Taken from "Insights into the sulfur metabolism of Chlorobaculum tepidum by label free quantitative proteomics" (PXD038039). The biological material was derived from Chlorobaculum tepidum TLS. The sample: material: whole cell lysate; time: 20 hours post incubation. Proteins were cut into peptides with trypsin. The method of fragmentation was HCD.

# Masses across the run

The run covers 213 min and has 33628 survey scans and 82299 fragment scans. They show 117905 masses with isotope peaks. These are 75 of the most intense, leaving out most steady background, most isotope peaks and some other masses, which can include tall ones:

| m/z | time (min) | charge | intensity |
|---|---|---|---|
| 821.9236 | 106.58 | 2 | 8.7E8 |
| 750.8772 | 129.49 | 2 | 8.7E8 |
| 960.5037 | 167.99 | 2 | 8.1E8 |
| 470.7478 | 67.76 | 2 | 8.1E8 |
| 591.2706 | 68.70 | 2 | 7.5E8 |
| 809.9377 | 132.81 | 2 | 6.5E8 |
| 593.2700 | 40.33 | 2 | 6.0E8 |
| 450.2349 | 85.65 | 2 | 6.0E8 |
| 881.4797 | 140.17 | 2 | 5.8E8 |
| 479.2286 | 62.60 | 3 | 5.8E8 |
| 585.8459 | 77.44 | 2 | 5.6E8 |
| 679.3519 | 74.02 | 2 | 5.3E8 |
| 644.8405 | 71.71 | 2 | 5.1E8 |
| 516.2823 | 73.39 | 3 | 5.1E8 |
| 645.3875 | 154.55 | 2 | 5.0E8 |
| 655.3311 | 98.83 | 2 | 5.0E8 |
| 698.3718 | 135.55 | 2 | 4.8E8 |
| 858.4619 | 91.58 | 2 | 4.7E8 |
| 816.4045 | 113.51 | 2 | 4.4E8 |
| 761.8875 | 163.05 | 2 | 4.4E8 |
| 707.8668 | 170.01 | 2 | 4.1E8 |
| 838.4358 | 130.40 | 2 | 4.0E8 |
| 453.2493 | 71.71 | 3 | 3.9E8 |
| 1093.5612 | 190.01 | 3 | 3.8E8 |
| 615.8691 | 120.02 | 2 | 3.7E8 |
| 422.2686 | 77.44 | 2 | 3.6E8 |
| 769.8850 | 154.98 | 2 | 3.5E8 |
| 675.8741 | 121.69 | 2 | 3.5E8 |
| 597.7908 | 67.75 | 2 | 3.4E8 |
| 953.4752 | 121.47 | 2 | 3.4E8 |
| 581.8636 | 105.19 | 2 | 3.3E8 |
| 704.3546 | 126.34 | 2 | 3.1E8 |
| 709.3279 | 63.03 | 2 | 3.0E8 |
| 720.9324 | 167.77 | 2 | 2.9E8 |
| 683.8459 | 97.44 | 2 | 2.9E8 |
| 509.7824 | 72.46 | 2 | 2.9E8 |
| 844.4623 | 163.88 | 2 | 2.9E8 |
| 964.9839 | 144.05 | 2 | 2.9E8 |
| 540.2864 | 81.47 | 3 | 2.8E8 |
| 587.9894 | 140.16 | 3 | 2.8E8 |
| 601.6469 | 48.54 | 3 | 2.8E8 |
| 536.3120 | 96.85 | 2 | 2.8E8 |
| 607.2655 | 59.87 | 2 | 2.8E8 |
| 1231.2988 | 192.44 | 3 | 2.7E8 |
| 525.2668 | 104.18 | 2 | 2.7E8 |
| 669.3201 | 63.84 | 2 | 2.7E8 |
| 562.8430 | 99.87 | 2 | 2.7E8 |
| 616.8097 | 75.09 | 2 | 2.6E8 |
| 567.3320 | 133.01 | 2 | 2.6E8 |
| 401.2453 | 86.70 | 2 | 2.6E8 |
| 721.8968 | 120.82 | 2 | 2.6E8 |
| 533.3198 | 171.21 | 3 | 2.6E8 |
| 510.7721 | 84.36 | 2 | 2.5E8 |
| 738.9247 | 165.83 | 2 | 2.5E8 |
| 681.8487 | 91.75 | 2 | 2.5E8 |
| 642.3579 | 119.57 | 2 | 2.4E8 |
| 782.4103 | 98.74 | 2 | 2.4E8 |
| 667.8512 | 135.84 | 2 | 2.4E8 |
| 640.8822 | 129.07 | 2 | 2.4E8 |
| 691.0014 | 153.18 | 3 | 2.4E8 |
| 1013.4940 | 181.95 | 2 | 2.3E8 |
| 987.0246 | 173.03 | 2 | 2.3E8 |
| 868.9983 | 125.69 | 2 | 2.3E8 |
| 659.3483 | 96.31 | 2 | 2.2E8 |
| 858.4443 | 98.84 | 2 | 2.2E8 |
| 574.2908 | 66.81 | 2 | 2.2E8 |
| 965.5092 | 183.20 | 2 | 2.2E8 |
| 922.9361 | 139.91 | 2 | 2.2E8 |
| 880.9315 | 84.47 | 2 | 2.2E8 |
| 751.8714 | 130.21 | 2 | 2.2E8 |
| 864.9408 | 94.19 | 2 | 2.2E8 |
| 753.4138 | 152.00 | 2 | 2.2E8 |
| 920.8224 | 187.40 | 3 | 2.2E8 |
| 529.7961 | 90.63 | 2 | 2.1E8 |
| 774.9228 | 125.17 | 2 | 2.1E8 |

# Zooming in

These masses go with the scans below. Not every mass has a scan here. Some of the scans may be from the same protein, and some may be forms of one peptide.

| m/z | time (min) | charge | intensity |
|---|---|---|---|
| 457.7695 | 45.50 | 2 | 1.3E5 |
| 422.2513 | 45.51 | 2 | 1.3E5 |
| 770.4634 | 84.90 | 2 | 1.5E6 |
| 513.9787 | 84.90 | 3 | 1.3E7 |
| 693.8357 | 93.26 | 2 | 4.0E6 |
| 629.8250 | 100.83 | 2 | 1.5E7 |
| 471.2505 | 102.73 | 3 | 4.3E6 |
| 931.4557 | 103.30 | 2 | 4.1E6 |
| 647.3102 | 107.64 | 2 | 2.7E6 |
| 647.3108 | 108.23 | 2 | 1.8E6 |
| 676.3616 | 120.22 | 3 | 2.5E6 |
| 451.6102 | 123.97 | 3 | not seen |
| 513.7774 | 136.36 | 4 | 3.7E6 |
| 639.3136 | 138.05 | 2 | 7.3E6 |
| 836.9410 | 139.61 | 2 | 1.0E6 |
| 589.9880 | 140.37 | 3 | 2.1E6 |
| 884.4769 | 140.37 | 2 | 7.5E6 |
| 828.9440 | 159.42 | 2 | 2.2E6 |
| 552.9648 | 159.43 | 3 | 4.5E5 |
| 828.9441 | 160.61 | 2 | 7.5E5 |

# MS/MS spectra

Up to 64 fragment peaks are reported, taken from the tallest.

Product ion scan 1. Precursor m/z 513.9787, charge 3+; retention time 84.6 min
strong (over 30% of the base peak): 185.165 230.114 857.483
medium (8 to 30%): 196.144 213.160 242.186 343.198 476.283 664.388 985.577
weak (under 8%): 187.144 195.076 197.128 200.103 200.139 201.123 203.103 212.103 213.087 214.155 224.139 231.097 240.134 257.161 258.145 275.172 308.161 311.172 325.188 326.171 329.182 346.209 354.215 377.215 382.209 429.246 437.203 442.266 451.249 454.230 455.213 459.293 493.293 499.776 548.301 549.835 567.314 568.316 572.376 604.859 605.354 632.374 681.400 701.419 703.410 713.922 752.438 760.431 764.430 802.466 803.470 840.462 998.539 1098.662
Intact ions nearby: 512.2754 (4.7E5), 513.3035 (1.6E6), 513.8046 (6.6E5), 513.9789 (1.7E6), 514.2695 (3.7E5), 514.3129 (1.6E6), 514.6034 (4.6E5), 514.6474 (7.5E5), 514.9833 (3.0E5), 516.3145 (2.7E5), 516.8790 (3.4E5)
Possible sequences:
- IVTQLKPGAGVVTTR | 99%
Protein: 4-hydroxybutyrate coenzyme A transferase (cat2, Q8KGD9)
Fragment matches:
185.165,a2
201.123,internal VT
203.103,internal TT
212.103,internal TQ-H2O
213.160,b2
230.114,internal TQ
242.186,internal LK
311.172,internal VTQ-H2O
325.188,internal TQL-H2O
329.182,internal VTQ
343.198,internal TQL
354.215,internal KPGA
377.215,y3
382.209,internal PGAGV
429.246,y9++
442.266,b4
476.283,y4
493.293,y10++
549.835,y11++
604.859,y12-H2O++
605.354,y12-NH3++
632.374,y6
664.388,y13++
703.410,y7
713.922,y14++
760.431,y8
840.462,y9-NH3
857.483,y9
985.577,y10
1098.662,y11

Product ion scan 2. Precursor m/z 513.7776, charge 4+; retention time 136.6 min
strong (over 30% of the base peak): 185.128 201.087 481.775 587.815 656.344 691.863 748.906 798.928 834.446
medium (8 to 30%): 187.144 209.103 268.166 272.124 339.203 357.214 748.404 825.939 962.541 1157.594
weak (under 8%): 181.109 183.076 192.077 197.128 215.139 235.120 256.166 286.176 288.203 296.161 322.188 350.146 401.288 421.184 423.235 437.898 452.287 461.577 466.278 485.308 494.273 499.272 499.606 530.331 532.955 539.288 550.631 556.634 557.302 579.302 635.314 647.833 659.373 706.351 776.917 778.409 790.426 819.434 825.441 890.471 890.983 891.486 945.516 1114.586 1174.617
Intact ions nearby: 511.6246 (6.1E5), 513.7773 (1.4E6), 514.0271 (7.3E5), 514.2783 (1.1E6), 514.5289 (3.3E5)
Possible sequences:
- AEALATIAHPDFREEILR | 99%
Protein: 4-hydroxybutyrate coenzyme A transferase (cat2, Q8KGD9)
Fragment matches:
181.109,internal AH-CO
183.076,b2-H2O
185.128,internal AL
187.144,internal TI-CO
197.128,internal TI-H2O
201.087,b2
209.103,internal AH
215.139,internal TI
235.120,internal HP
256.166,internal ALA
268.166,internal LAT-H2O
272.124,b3
286.176,internal LAT
288.203,y2
322.188,internal IAH
350.146,internal HPD
357.214,internal ALAT
401.288,y3
421.184,internal AHPD
423.235,internal TIAH
437.898,y10+++
461.577,y11+++
481.775,y7++
499.272,y12+++
499.606,y12+++ isotope
530.331,y4
532.955,y13+++
539.288,y8++
556.634,y14+++
579.302,y9-NH3++
587.815,y9++
647.833,y10-NH3++
656.344,y10++
659.373,y5
691.863,y11++
748.404,y12++
748.906,y12++ isotope
798.928,y13++
825.441,y14-H2O++
825.939,y14-NH3++
834.446,y14++
890.983,y15++
891.486,y15++ isotope
945.516,y7-NH3
962.541,y7
1157.594,y9-NH3
1174.617,y9

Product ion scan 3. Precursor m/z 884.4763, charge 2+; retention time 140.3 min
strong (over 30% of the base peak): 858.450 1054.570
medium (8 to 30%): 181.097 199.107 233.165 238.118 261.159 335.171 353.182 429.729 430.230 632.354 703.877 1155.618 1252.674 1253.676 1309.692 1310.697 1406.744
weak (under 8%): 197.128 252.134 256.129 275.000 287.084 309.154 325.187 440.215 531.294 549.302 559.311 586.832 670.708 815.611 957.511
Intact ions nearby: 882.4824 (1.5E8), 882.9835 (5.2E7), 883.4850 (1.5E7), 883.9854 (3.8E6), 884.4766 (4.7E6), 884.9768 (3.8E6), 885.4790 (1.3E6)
Possible sequences:
- LFTPGPTPVPENVMLR | 99%
Protein: Aminotransferase, class V (CT0070, Q8KG98)
Fragment matches:
181.097,internal TP-H2O
197.128,internal PV
199.107,internal TP
233.165,a2
238.118,internal TPG-H2O
252.134,internal PGP
256.129,internal TPG
261.159,b2
353.182,internal TPGP
440.215,internal VPEN
549.302,internal PGPTPV
632.354,y5
703.877,y13++
858.450,y7
957.511,y8
1054.570,y9
1155.618,y10
1252.674,y11
1253.676,y11 isotope
1309.692,y12
1310.697,y12 isotope
1406.744,y13

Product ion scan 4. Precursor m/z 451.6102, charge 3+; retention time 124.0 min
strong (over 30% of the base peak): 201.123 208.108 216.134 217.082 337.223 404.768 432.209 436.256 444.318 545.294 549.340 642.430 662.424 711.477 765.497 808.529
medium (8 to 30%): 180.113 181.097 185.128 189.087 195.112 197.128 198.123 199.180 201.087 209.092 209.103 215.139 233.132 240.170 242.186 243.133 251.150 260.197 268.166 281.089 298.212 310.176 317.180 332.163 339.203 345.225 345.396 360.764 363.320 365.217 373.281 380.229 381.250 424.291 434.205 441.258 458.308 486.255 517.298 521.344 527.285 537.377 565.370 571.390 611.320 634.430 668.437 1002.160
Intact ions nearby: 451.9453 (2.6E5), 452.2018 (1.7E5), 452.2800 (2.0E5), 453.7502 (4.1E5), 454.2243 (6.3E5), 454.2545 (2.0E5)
Possible sequences: unassigned

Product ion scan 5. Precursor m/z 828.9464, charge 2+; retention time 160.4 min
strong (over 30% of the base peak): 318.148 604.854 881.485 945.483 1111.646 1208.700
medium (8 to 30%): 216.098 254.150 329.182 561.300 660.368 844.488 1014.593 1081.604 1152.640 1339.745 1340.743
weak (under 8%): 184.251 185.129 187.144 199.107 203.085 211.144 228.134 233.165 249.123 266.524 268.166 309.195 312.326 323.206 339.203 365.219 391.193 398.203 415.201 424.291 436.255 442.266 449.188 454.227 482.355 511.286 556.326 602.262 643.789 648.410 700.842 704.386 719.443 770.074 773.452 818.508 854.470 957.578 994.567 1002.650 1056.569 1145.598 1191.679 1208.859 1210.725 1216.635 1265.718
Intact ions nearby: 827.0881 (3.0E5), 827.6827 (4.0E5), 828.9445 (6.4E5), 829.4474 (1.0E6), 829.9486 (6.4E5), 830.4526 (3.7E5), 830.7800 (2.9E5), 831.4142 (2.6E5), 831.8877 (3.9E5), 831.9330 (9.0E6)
Possible sequences:
- GLM[Oxidation]MPPGLALVAVSER | 99%
Protein: Aminotransferase, class V (CT0070, Q8KG98)
Fragment matches:
185.129,internal LA
254.150,b3-CH4SO
268.166,internal PGL
318.148,b3
339.203,internal PGLA
365.219,internal PPGL
391.193,y3
436.255,internal PPGLA
449.188,b4
556.326,y11++
561.300,y5
604.854,y12++
660.368,y6
773.452,y7
844.488,y8
957.578,y9
1014.593,y10
1111.646,y11
1191.679,y12-NH3
1208.700,y12
1339.745,y13
1340.743,y13 isotope

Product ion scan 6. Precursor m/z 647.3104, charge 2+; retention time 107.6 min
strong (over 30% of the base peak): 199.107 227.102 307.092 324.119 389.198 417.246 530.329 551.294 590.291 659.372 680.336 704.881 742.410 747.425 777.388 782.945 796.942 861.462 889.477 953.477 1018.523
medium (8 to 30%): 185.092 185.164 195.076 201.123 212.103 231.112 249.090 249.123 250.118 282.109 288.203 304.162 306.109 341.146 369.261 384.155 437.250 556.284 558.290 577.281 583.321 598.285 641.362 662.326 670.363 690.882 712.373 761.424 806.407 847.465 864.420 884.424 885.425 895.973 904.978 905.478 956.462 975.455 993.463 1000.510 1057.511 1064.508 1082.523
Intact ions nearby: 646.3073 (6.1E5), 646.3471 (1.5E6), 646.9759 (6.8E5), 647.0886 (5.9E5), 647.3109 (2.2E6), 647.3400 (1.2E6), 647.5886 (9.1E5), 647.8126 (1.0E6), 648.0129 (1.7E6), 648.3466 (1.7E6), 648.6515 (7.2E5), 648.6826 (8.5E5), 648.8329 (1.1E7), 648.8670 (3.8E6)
Possible sequences:
- NPEFM[Oxidation]EILER | 99%
Protein: Aminotransferase, class V (CT0070, Q8KG98)
Fragment matches:
195.076,b2-NH3
212.103,b2
304.162,y2
324.119,b3-NH3
341.146,b3
417.246,y3
530.329,y4
558.290,y9-CH4SO++
590.291,y9++
641.362,y5-H2O
659.372,y5
742.410,y6-CH4SO
806.407,y6
889.477,y7-CH4SO
953.477,y7
1018.523,y8-CH4SO
1064.508,y8-H2O
1082.523,y8

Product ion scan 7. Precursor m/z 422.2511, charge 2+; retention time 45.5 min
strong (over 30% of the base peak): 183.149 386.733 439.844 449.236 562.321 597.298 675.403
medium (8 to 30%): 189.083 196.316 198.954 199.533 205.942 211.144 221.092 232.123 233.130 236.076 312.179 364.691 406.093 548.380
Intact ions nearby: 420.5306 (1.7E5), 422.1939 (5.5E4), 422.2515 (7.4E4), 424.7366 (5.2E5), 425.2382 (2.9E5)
Possible sequences:
- APIIHHR | 99%
Protein: Aminotransferase, class V (CT0070, Q8KG98)
Fragment matches:
183.149,internal PI-CO
211.144,internal PI
312.179,y2
386.733,y6++
449.236,y3
562.321,y4
675.403,y5

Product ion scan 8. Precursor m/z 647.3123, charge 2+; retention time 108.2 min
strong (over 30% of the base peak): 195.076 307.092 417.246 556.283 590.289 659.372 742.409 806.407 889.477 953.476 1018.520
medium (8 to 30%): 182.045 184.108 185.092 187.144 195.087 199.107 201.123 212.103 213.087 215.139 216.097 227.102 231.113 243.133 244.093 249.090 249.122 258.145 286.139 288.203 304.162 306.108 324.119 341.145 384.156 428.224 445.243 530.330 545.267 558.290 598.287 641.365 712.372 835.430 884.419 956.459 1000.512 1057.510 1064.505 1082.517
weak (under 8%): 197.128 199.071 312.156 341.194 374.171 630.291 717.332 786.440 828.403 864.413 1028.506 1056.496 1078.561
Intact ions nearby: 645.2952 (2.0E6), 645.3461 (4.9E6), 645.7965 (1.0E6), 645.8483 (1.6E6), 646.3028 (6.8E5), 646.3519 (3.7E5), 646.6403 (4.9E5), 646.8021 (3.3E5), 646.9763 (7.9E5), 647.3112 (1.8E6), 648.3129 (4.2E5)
Same precursor as scan 6. Shared peaks include that scan's y2, y3, y4, y5, y6, y7, y8 and y9++.
Possible sequences:
- NPEFM[Oxidation]EILER | 99%
Protein: Aminotransferase, class V (CT0070, Q8KG98)
Fragment matches:
184.108,a2
195.076,b2-NH3
212.103,b2
304.162,y2
324.119,b3-NH3
341.145,b3
374.171,internal PEF
417.246,y3
530.330,y4
558.290,y9-CH4SO++
590.289,y9++
641.365,y5-H2O
659.372,y5
742.409,y6-CH4SO
806.407,y6
889.477,y7-CH4SO
953.476,y7
1018.520,y8-CH4SO
1064.505,y8-H2O
1082.517,y8
Probable co-eluting peptide: M[Oxidation]TTVDGLFTAGDGVGASGHK, charge 3, m/z 646.30; its peaks: b2 249.090, y3 341.194, y4 428.224, y6 556.283, y8 712.372, y10 884.419

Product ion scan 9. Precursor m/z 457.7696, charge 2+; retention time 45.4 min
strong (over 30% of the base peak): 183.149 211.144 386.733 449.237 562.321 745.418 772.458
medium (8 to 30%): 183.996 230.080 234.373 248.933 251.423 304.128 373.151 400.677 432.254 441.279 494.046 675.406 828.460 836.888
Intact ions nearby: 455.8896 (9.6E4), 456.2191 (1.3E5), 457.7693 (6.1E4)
Against scan 7, the neutral mass is about 71.04 Da heavier. The two peak together, so the shorter may have broken off the longer in the ion source. Recurring here: scan 7's y3, y4, y5 and y6++.
Possible sequences:
- AAPIIHHR | 99%
Protein: Aminotransferase, class V (CT0070, Q8KG98)
Fragment matches:
183.149,internal PI-CO
211.144,internal PI
386.733,y6++
449.237,y3
562.321,y4
675.406,y5
772.458,y6

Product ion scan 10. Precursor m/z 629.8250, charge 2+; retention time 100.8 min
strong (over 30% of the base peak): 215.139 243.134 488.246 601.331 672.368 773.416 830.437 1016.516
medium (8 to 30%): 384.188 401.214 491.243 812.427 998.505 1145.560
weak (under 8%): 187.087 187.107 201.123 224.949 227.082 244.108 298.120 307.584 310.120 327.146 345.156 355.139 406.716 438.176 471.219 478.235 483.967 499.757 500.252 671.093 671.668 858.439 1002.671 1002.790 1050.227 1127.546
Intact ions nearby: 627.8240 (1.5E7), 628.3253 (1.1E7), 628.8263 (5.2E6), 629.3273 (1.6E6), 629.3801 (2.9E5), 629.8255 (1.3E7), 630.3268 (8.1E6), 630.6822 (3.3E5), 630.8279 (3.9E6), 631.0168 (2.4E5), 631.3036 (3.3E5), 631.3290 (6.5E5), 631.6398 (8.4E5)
Possible sequences:
- IEWGTAISPER | 99%
Protein: Aminotransferase, class V (CT0070, Q8KG98)
Fragment matches:
201.123,internal IS
215.139,a2
243.134,b2
244.108,internal WG
327.146,internal WGT-H2O
345.156,internal WGT
384.188,y3-NH3
401.214,y3
406.716,y8-H2O++
471.219,y4-NH3
488.246,y4
499.757,y9-H2O++
500.252,y9-NH3++
601.331,y5
672.368,y6
773.416,y7
812.427,y8-H2O
830.437,y8
858.439,b8
998.505,y9-H2O
1016.516,y9
1127.546,y10-H2O
1145.560,y10

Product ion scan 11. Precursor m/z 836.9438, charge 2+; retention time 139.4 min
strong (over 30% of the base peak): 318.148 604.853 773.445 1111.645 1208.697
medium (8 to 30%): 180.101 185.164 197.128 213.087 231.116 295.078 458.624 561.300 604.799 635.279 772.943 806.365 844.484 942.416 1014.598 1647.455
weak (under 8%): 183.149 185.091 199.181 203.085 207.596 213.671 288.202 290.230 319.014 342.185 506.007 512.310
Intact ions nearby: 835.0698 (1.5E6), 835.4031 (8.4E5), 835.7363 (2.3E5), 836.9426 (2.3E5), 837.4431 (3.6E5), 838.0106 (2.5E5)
Against scan 5, the neutral mass is about 15.99 Da heavier. Recurring here: scan 5's b3, y5, y7, y8, y10, y11, y12 and y12++.
Possible sequences:
- GLM[Oxidation]M[Oxidation]PPGLALVAVSER | 90%
Protein: Aminotransferase, class V (CT0070, Q8KG98)
Fragment matches:
295.078,internal M[Oxidation]M[Oxidation]
318.148,b3
561.300,y5
604.853,y12++
773.445,y7
844.484,y8
1014.598,y10
1111.645,y11
1208.697,y12

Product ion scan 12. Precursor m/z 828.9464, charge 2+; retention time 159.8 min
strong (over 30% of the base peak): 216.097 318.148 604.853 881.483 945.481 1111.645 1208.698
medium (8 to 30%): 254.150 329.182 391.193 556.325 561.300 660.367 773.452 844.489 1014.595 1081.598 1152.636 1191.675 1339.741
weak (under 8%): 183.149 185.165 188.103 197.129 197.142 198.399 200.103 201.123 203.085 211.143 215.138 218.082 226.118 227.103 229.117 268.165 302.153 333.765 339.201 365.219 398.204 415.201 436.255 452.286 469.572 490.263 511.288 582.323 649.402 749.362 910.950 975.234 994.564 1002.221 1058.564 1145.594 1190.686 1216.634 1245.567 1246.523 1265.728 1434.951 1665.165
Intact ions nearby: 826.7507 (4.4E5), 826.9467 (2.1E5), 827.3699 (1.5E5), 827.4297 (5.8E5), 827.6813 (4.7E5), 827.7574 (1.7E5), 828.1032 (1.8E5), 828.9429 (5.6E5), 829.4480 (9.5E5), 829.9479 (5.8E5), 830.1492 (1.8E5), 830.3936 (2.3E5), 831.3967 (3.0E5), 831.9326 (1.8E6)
The same precursor as scan 5. Recurring here: scan 5's y7, y8, y10, y11, y11++, y12, y12++ and y13.
Possible sequences:
- GLM[Oxidation]MPPGLALVAVSER | 99%
Protein: Aminotransferase, class V (CT0070, Q8KG98)
Fragment matches:
254.150,b3-CH4SO
268.165,internal PGL
318.148,b3
339.201,internal PGLA
365.219,internal PPGL
391.193,y3
436.255,internal PPGLA
452.286,internal PGLAL
490.263,y4
556.325,y11++
561.300,y5
604.853,y12++
660.367,y6
773.452,y7
844.489,y8
1014.595,y10
1111.645,y11
1190.686,y12-H2O
1191.675,y12-NH3
1208.698,y12
1339.741,y13

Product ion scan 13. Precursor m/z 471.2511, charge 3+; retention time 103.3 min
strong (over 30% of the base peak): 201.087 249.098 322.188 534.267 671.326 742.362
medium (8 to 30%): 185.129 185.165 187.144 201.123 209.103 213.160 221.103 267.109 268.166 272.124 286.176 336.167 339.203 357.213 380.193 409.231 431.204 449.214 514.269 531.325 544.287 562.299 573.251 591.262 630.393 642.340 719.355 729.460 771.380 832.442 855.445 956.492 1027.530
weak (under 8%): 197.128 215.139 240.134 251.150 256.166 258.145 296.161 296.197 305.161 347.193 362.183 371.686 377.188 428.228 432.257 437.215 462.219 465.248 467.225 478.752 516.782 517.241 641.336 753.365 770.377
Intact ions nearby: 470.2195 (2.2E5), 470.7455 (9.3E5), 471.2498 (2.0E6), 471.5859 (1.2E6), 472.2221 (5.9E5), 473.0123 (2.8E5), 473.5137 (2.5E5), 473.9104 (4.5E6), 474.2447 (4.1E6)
Against scan 2, this peptide measures about 640.35 Da lighter. Shared peaks include that scan's b2 and b3. Moved by the same mass, divided by the ion's charge: that scan's y7 to 322.188 (y2 here), y9 to 534.267 (y4 here), y10++ to 336.167 (y5++ here), y11++ to 371.686 (y6++ here), y12++ to 428.228 (y7++ here).
Possible sequences:
- AEALATIAHPDFR | 99%
Protein: 4-hydroxybutyrate coenzyme A transferase (cat2, Q8KGD9)
Fragment matches:
185.129,internal AL
187.144,internal TI-CO
197.128,internal TI-H2O
201.087,b2
209.103,internal AH
215.139,internal TI
256.166,internal ALA
268.166,internal LAT-H2O
272.124,b3
286.176,internal LAT
305.161,y2-NH3
322.188,y2
336.167,y5++
357.213,internal ALAT
371.686,y6++
428.228,y7++
437.215,y3
465.248,p-H2O+++
478.752,y8++
514.269,y9++
517.241,y4-NH3
534.267,y4
562.299,y10-NH3++
671.326,y5
742.362,y6
855.445,y7
956.492,y8
1027.530,y9
Probable co-eluting peptide: IVVVVGSIR, charge 2, m/z 471.31; its peaks: b2 213.160, y4 432.257, y5 531.325, y6 630.393, y7 729.460

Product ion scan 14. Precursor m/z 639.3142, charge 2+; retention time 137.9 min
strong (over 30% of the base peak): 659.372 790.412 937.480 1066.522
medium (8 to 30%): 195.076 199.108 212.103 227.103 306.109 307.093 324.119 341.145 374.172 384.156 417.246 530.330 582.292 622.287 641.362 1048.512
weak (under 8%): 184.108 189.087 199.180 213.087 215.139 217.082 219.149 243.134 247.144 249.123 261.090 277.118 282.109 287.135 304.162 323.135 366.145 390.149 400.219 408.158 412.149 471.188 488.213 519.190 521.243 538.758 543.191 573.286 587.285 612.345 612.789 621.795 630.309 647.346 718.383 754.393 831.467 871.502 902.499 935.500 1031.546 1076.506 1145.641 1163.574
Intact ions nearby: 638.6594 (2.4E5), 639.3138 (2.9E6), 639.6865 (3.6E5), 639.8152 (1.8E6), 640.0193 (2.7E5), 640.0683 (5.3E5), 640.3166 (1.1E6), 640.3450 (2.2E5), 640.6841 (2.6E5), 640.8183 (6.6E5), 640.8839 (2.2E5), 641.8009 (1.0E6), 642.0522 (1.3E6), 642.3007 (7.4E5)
Relative to scan 6, this peptide measures about 15.99 Da lighter. The peaks in common include that scan's b2, b3, y2, y3, y4 and y5. Moved by the same mass, divided by the ion's charge: that scan's y6 to 790.412, y7 to 937.480, y8 to 1066.522, y9++ to 582.292.
Possible sequences:
- NPEFMEILER | 99%
Protein: Aminotransferase, class V (CT0070, Q8KG98)
Fragment matches:
184.108,a2
195.076,b2-NH3
199.108,internal PE-CO
212.103,b2
215.139,internal EI-CO
227.103,internal PE
243.134,internal EI
249.123,internal EF-CO
261.090,internal ME
277.118,internal EF
287.135,y2-NH3
304.162,y2
323.135,b3-H2O
324.119,b3-NH3
341.145,b3
374.172,internal PEF
390.149,internal EFM-H2O
400.219,y3-NH3
408.158,internal EFM
417.246,y3
471.188,b4-NH3
488.213,b4
521.243,internal FMEI
530.330,y4
573.286,y9-H2O++
582.292,y9++
630.309,p-H2O++
641.362,y5-H2O
659.372,y5
790.412,y6
937.480,y7
1048.512,y8-H2O
1066.522,y8
1163.574,y9

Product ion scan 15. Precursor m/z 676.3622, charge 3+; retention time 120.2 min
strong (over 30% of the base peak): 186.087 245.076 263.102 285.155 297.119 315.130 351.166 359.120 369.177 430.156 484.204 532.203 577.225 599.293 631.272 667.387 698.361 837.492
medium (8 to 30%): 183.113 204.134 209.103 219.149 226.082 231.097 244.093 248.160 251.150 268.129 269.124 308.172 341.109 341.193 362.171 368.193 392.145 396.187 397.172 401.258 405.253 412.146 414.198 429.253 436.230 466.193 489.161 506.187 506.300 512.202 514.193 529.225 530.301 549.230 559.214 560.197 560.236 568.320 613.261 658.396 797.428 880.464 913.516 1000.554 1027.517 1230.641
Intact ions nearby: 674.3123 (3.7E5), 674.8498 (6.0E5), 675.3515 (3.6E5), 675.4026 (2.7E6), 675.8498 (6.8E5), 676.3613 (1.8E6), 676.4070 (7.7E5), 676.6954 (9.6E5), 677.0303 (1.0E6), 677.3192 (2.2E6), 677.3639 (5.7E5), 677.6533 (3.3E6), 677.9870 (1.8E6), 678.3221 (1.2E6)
Possible sequences:
- AHVQYVVTEYGIVNLHGK | 99%
Protein: 4-hydroxybutyrate coenzyme A transferase (cat2, Q8KGD9)
Fragment matches:
204.134,y2
209.103,b2
308.172,b3
341.193,y3
436.230,b4
568.320,y5
599.293,b5
667.387,y6
698.361,b6
797.428,b7
837.492,y8
880.464,b8-H2O
1000.554,y9
1027.517,b9
1230.641,y11

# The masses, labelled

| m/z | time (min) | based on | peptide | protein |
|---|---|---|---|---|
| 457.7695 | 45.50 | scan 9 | AAPIIHHR | Aminotransferase, class V (Q8KG98) |
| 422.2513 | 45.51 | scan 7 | APIIHHR | Aminotransferase, class V (Q8KG98) |
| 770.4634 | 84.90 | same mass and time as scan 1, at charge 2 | IVTQLKPGAGVVTTR | cat2 |
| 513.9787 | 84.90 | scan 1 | IVTQLKPGAGVVTTR | cat2 |
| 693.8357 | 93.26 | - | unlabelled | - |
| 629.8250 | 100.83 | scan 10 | IEWGTAISPER | Aminotransferase, class V (Q8KG98) |
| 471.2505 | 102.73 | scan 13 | AEALATIAHPDFR | cat2 |
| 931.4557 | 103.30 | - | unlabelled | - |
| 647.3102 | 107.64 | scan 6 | NPEFM[Oxidation]EILER | Aminotransferase, class V (Q8KG98) |
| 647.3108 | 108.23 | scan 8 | NPEFM[Oxidation]EILER | Aminotransferase, class V (Q8KG98) |
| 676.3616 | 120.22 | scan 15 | AHVQYVVTEYGIVNLHGK | cat2 |
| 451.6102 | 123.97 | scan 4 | unlabelled | - |
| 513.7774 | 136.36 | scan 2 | AEALATIAHPDFREEILR | cat2 |
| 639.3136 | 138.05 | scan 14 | NPEFMEILER | Aminotransferase, class V (Q8KG98) |
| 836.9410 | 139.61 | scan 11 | GLM[Oxidation]M[Oxidation]PPGLALVAVSER | Aminotransferase, class V (Q8KG98) |
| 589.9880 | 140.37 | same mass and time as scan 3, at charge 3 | LFTPGPTPVPENVMLR | Aminotransferase, class V (Q8KG98) |
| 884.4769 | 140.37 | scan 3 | LFTPGPTPVPENVMLR | Aminotransferase, class V (Q8KG98) |
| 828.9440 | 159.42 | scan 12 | GLM[Oxidation]MPPGLALVAVSER | Aminotransferase, class V (Q8KG98) |
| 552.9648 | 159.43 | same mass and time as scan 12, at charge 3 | GLM[Oxidation]MPPGLALVAVSER | Aminotransferase, class V (Q8KG98) |
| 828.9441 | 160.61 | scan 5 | GLM[Oxidation]MPPGLALVAVSER | Aminotransferase, class V (Q8KG98) |

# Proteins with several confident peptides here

- Scans 1, 2, 13 and 15: 4 peptides of 4-hydroxybutyrate coenzyme A transferase (cat2, Q8KGD9). These scans cover residues 361-393 and 399-416 of its 431 residues.
- Scans 3, 5, 6, 7, 8, 9, 10, 11, 12 and 14: 6 peptides of Aminotransferase, class V (CT0070, Q8KG98). These scans cover residues 5-20, 22-39, 107-117 and 191-206 of its 379 residues.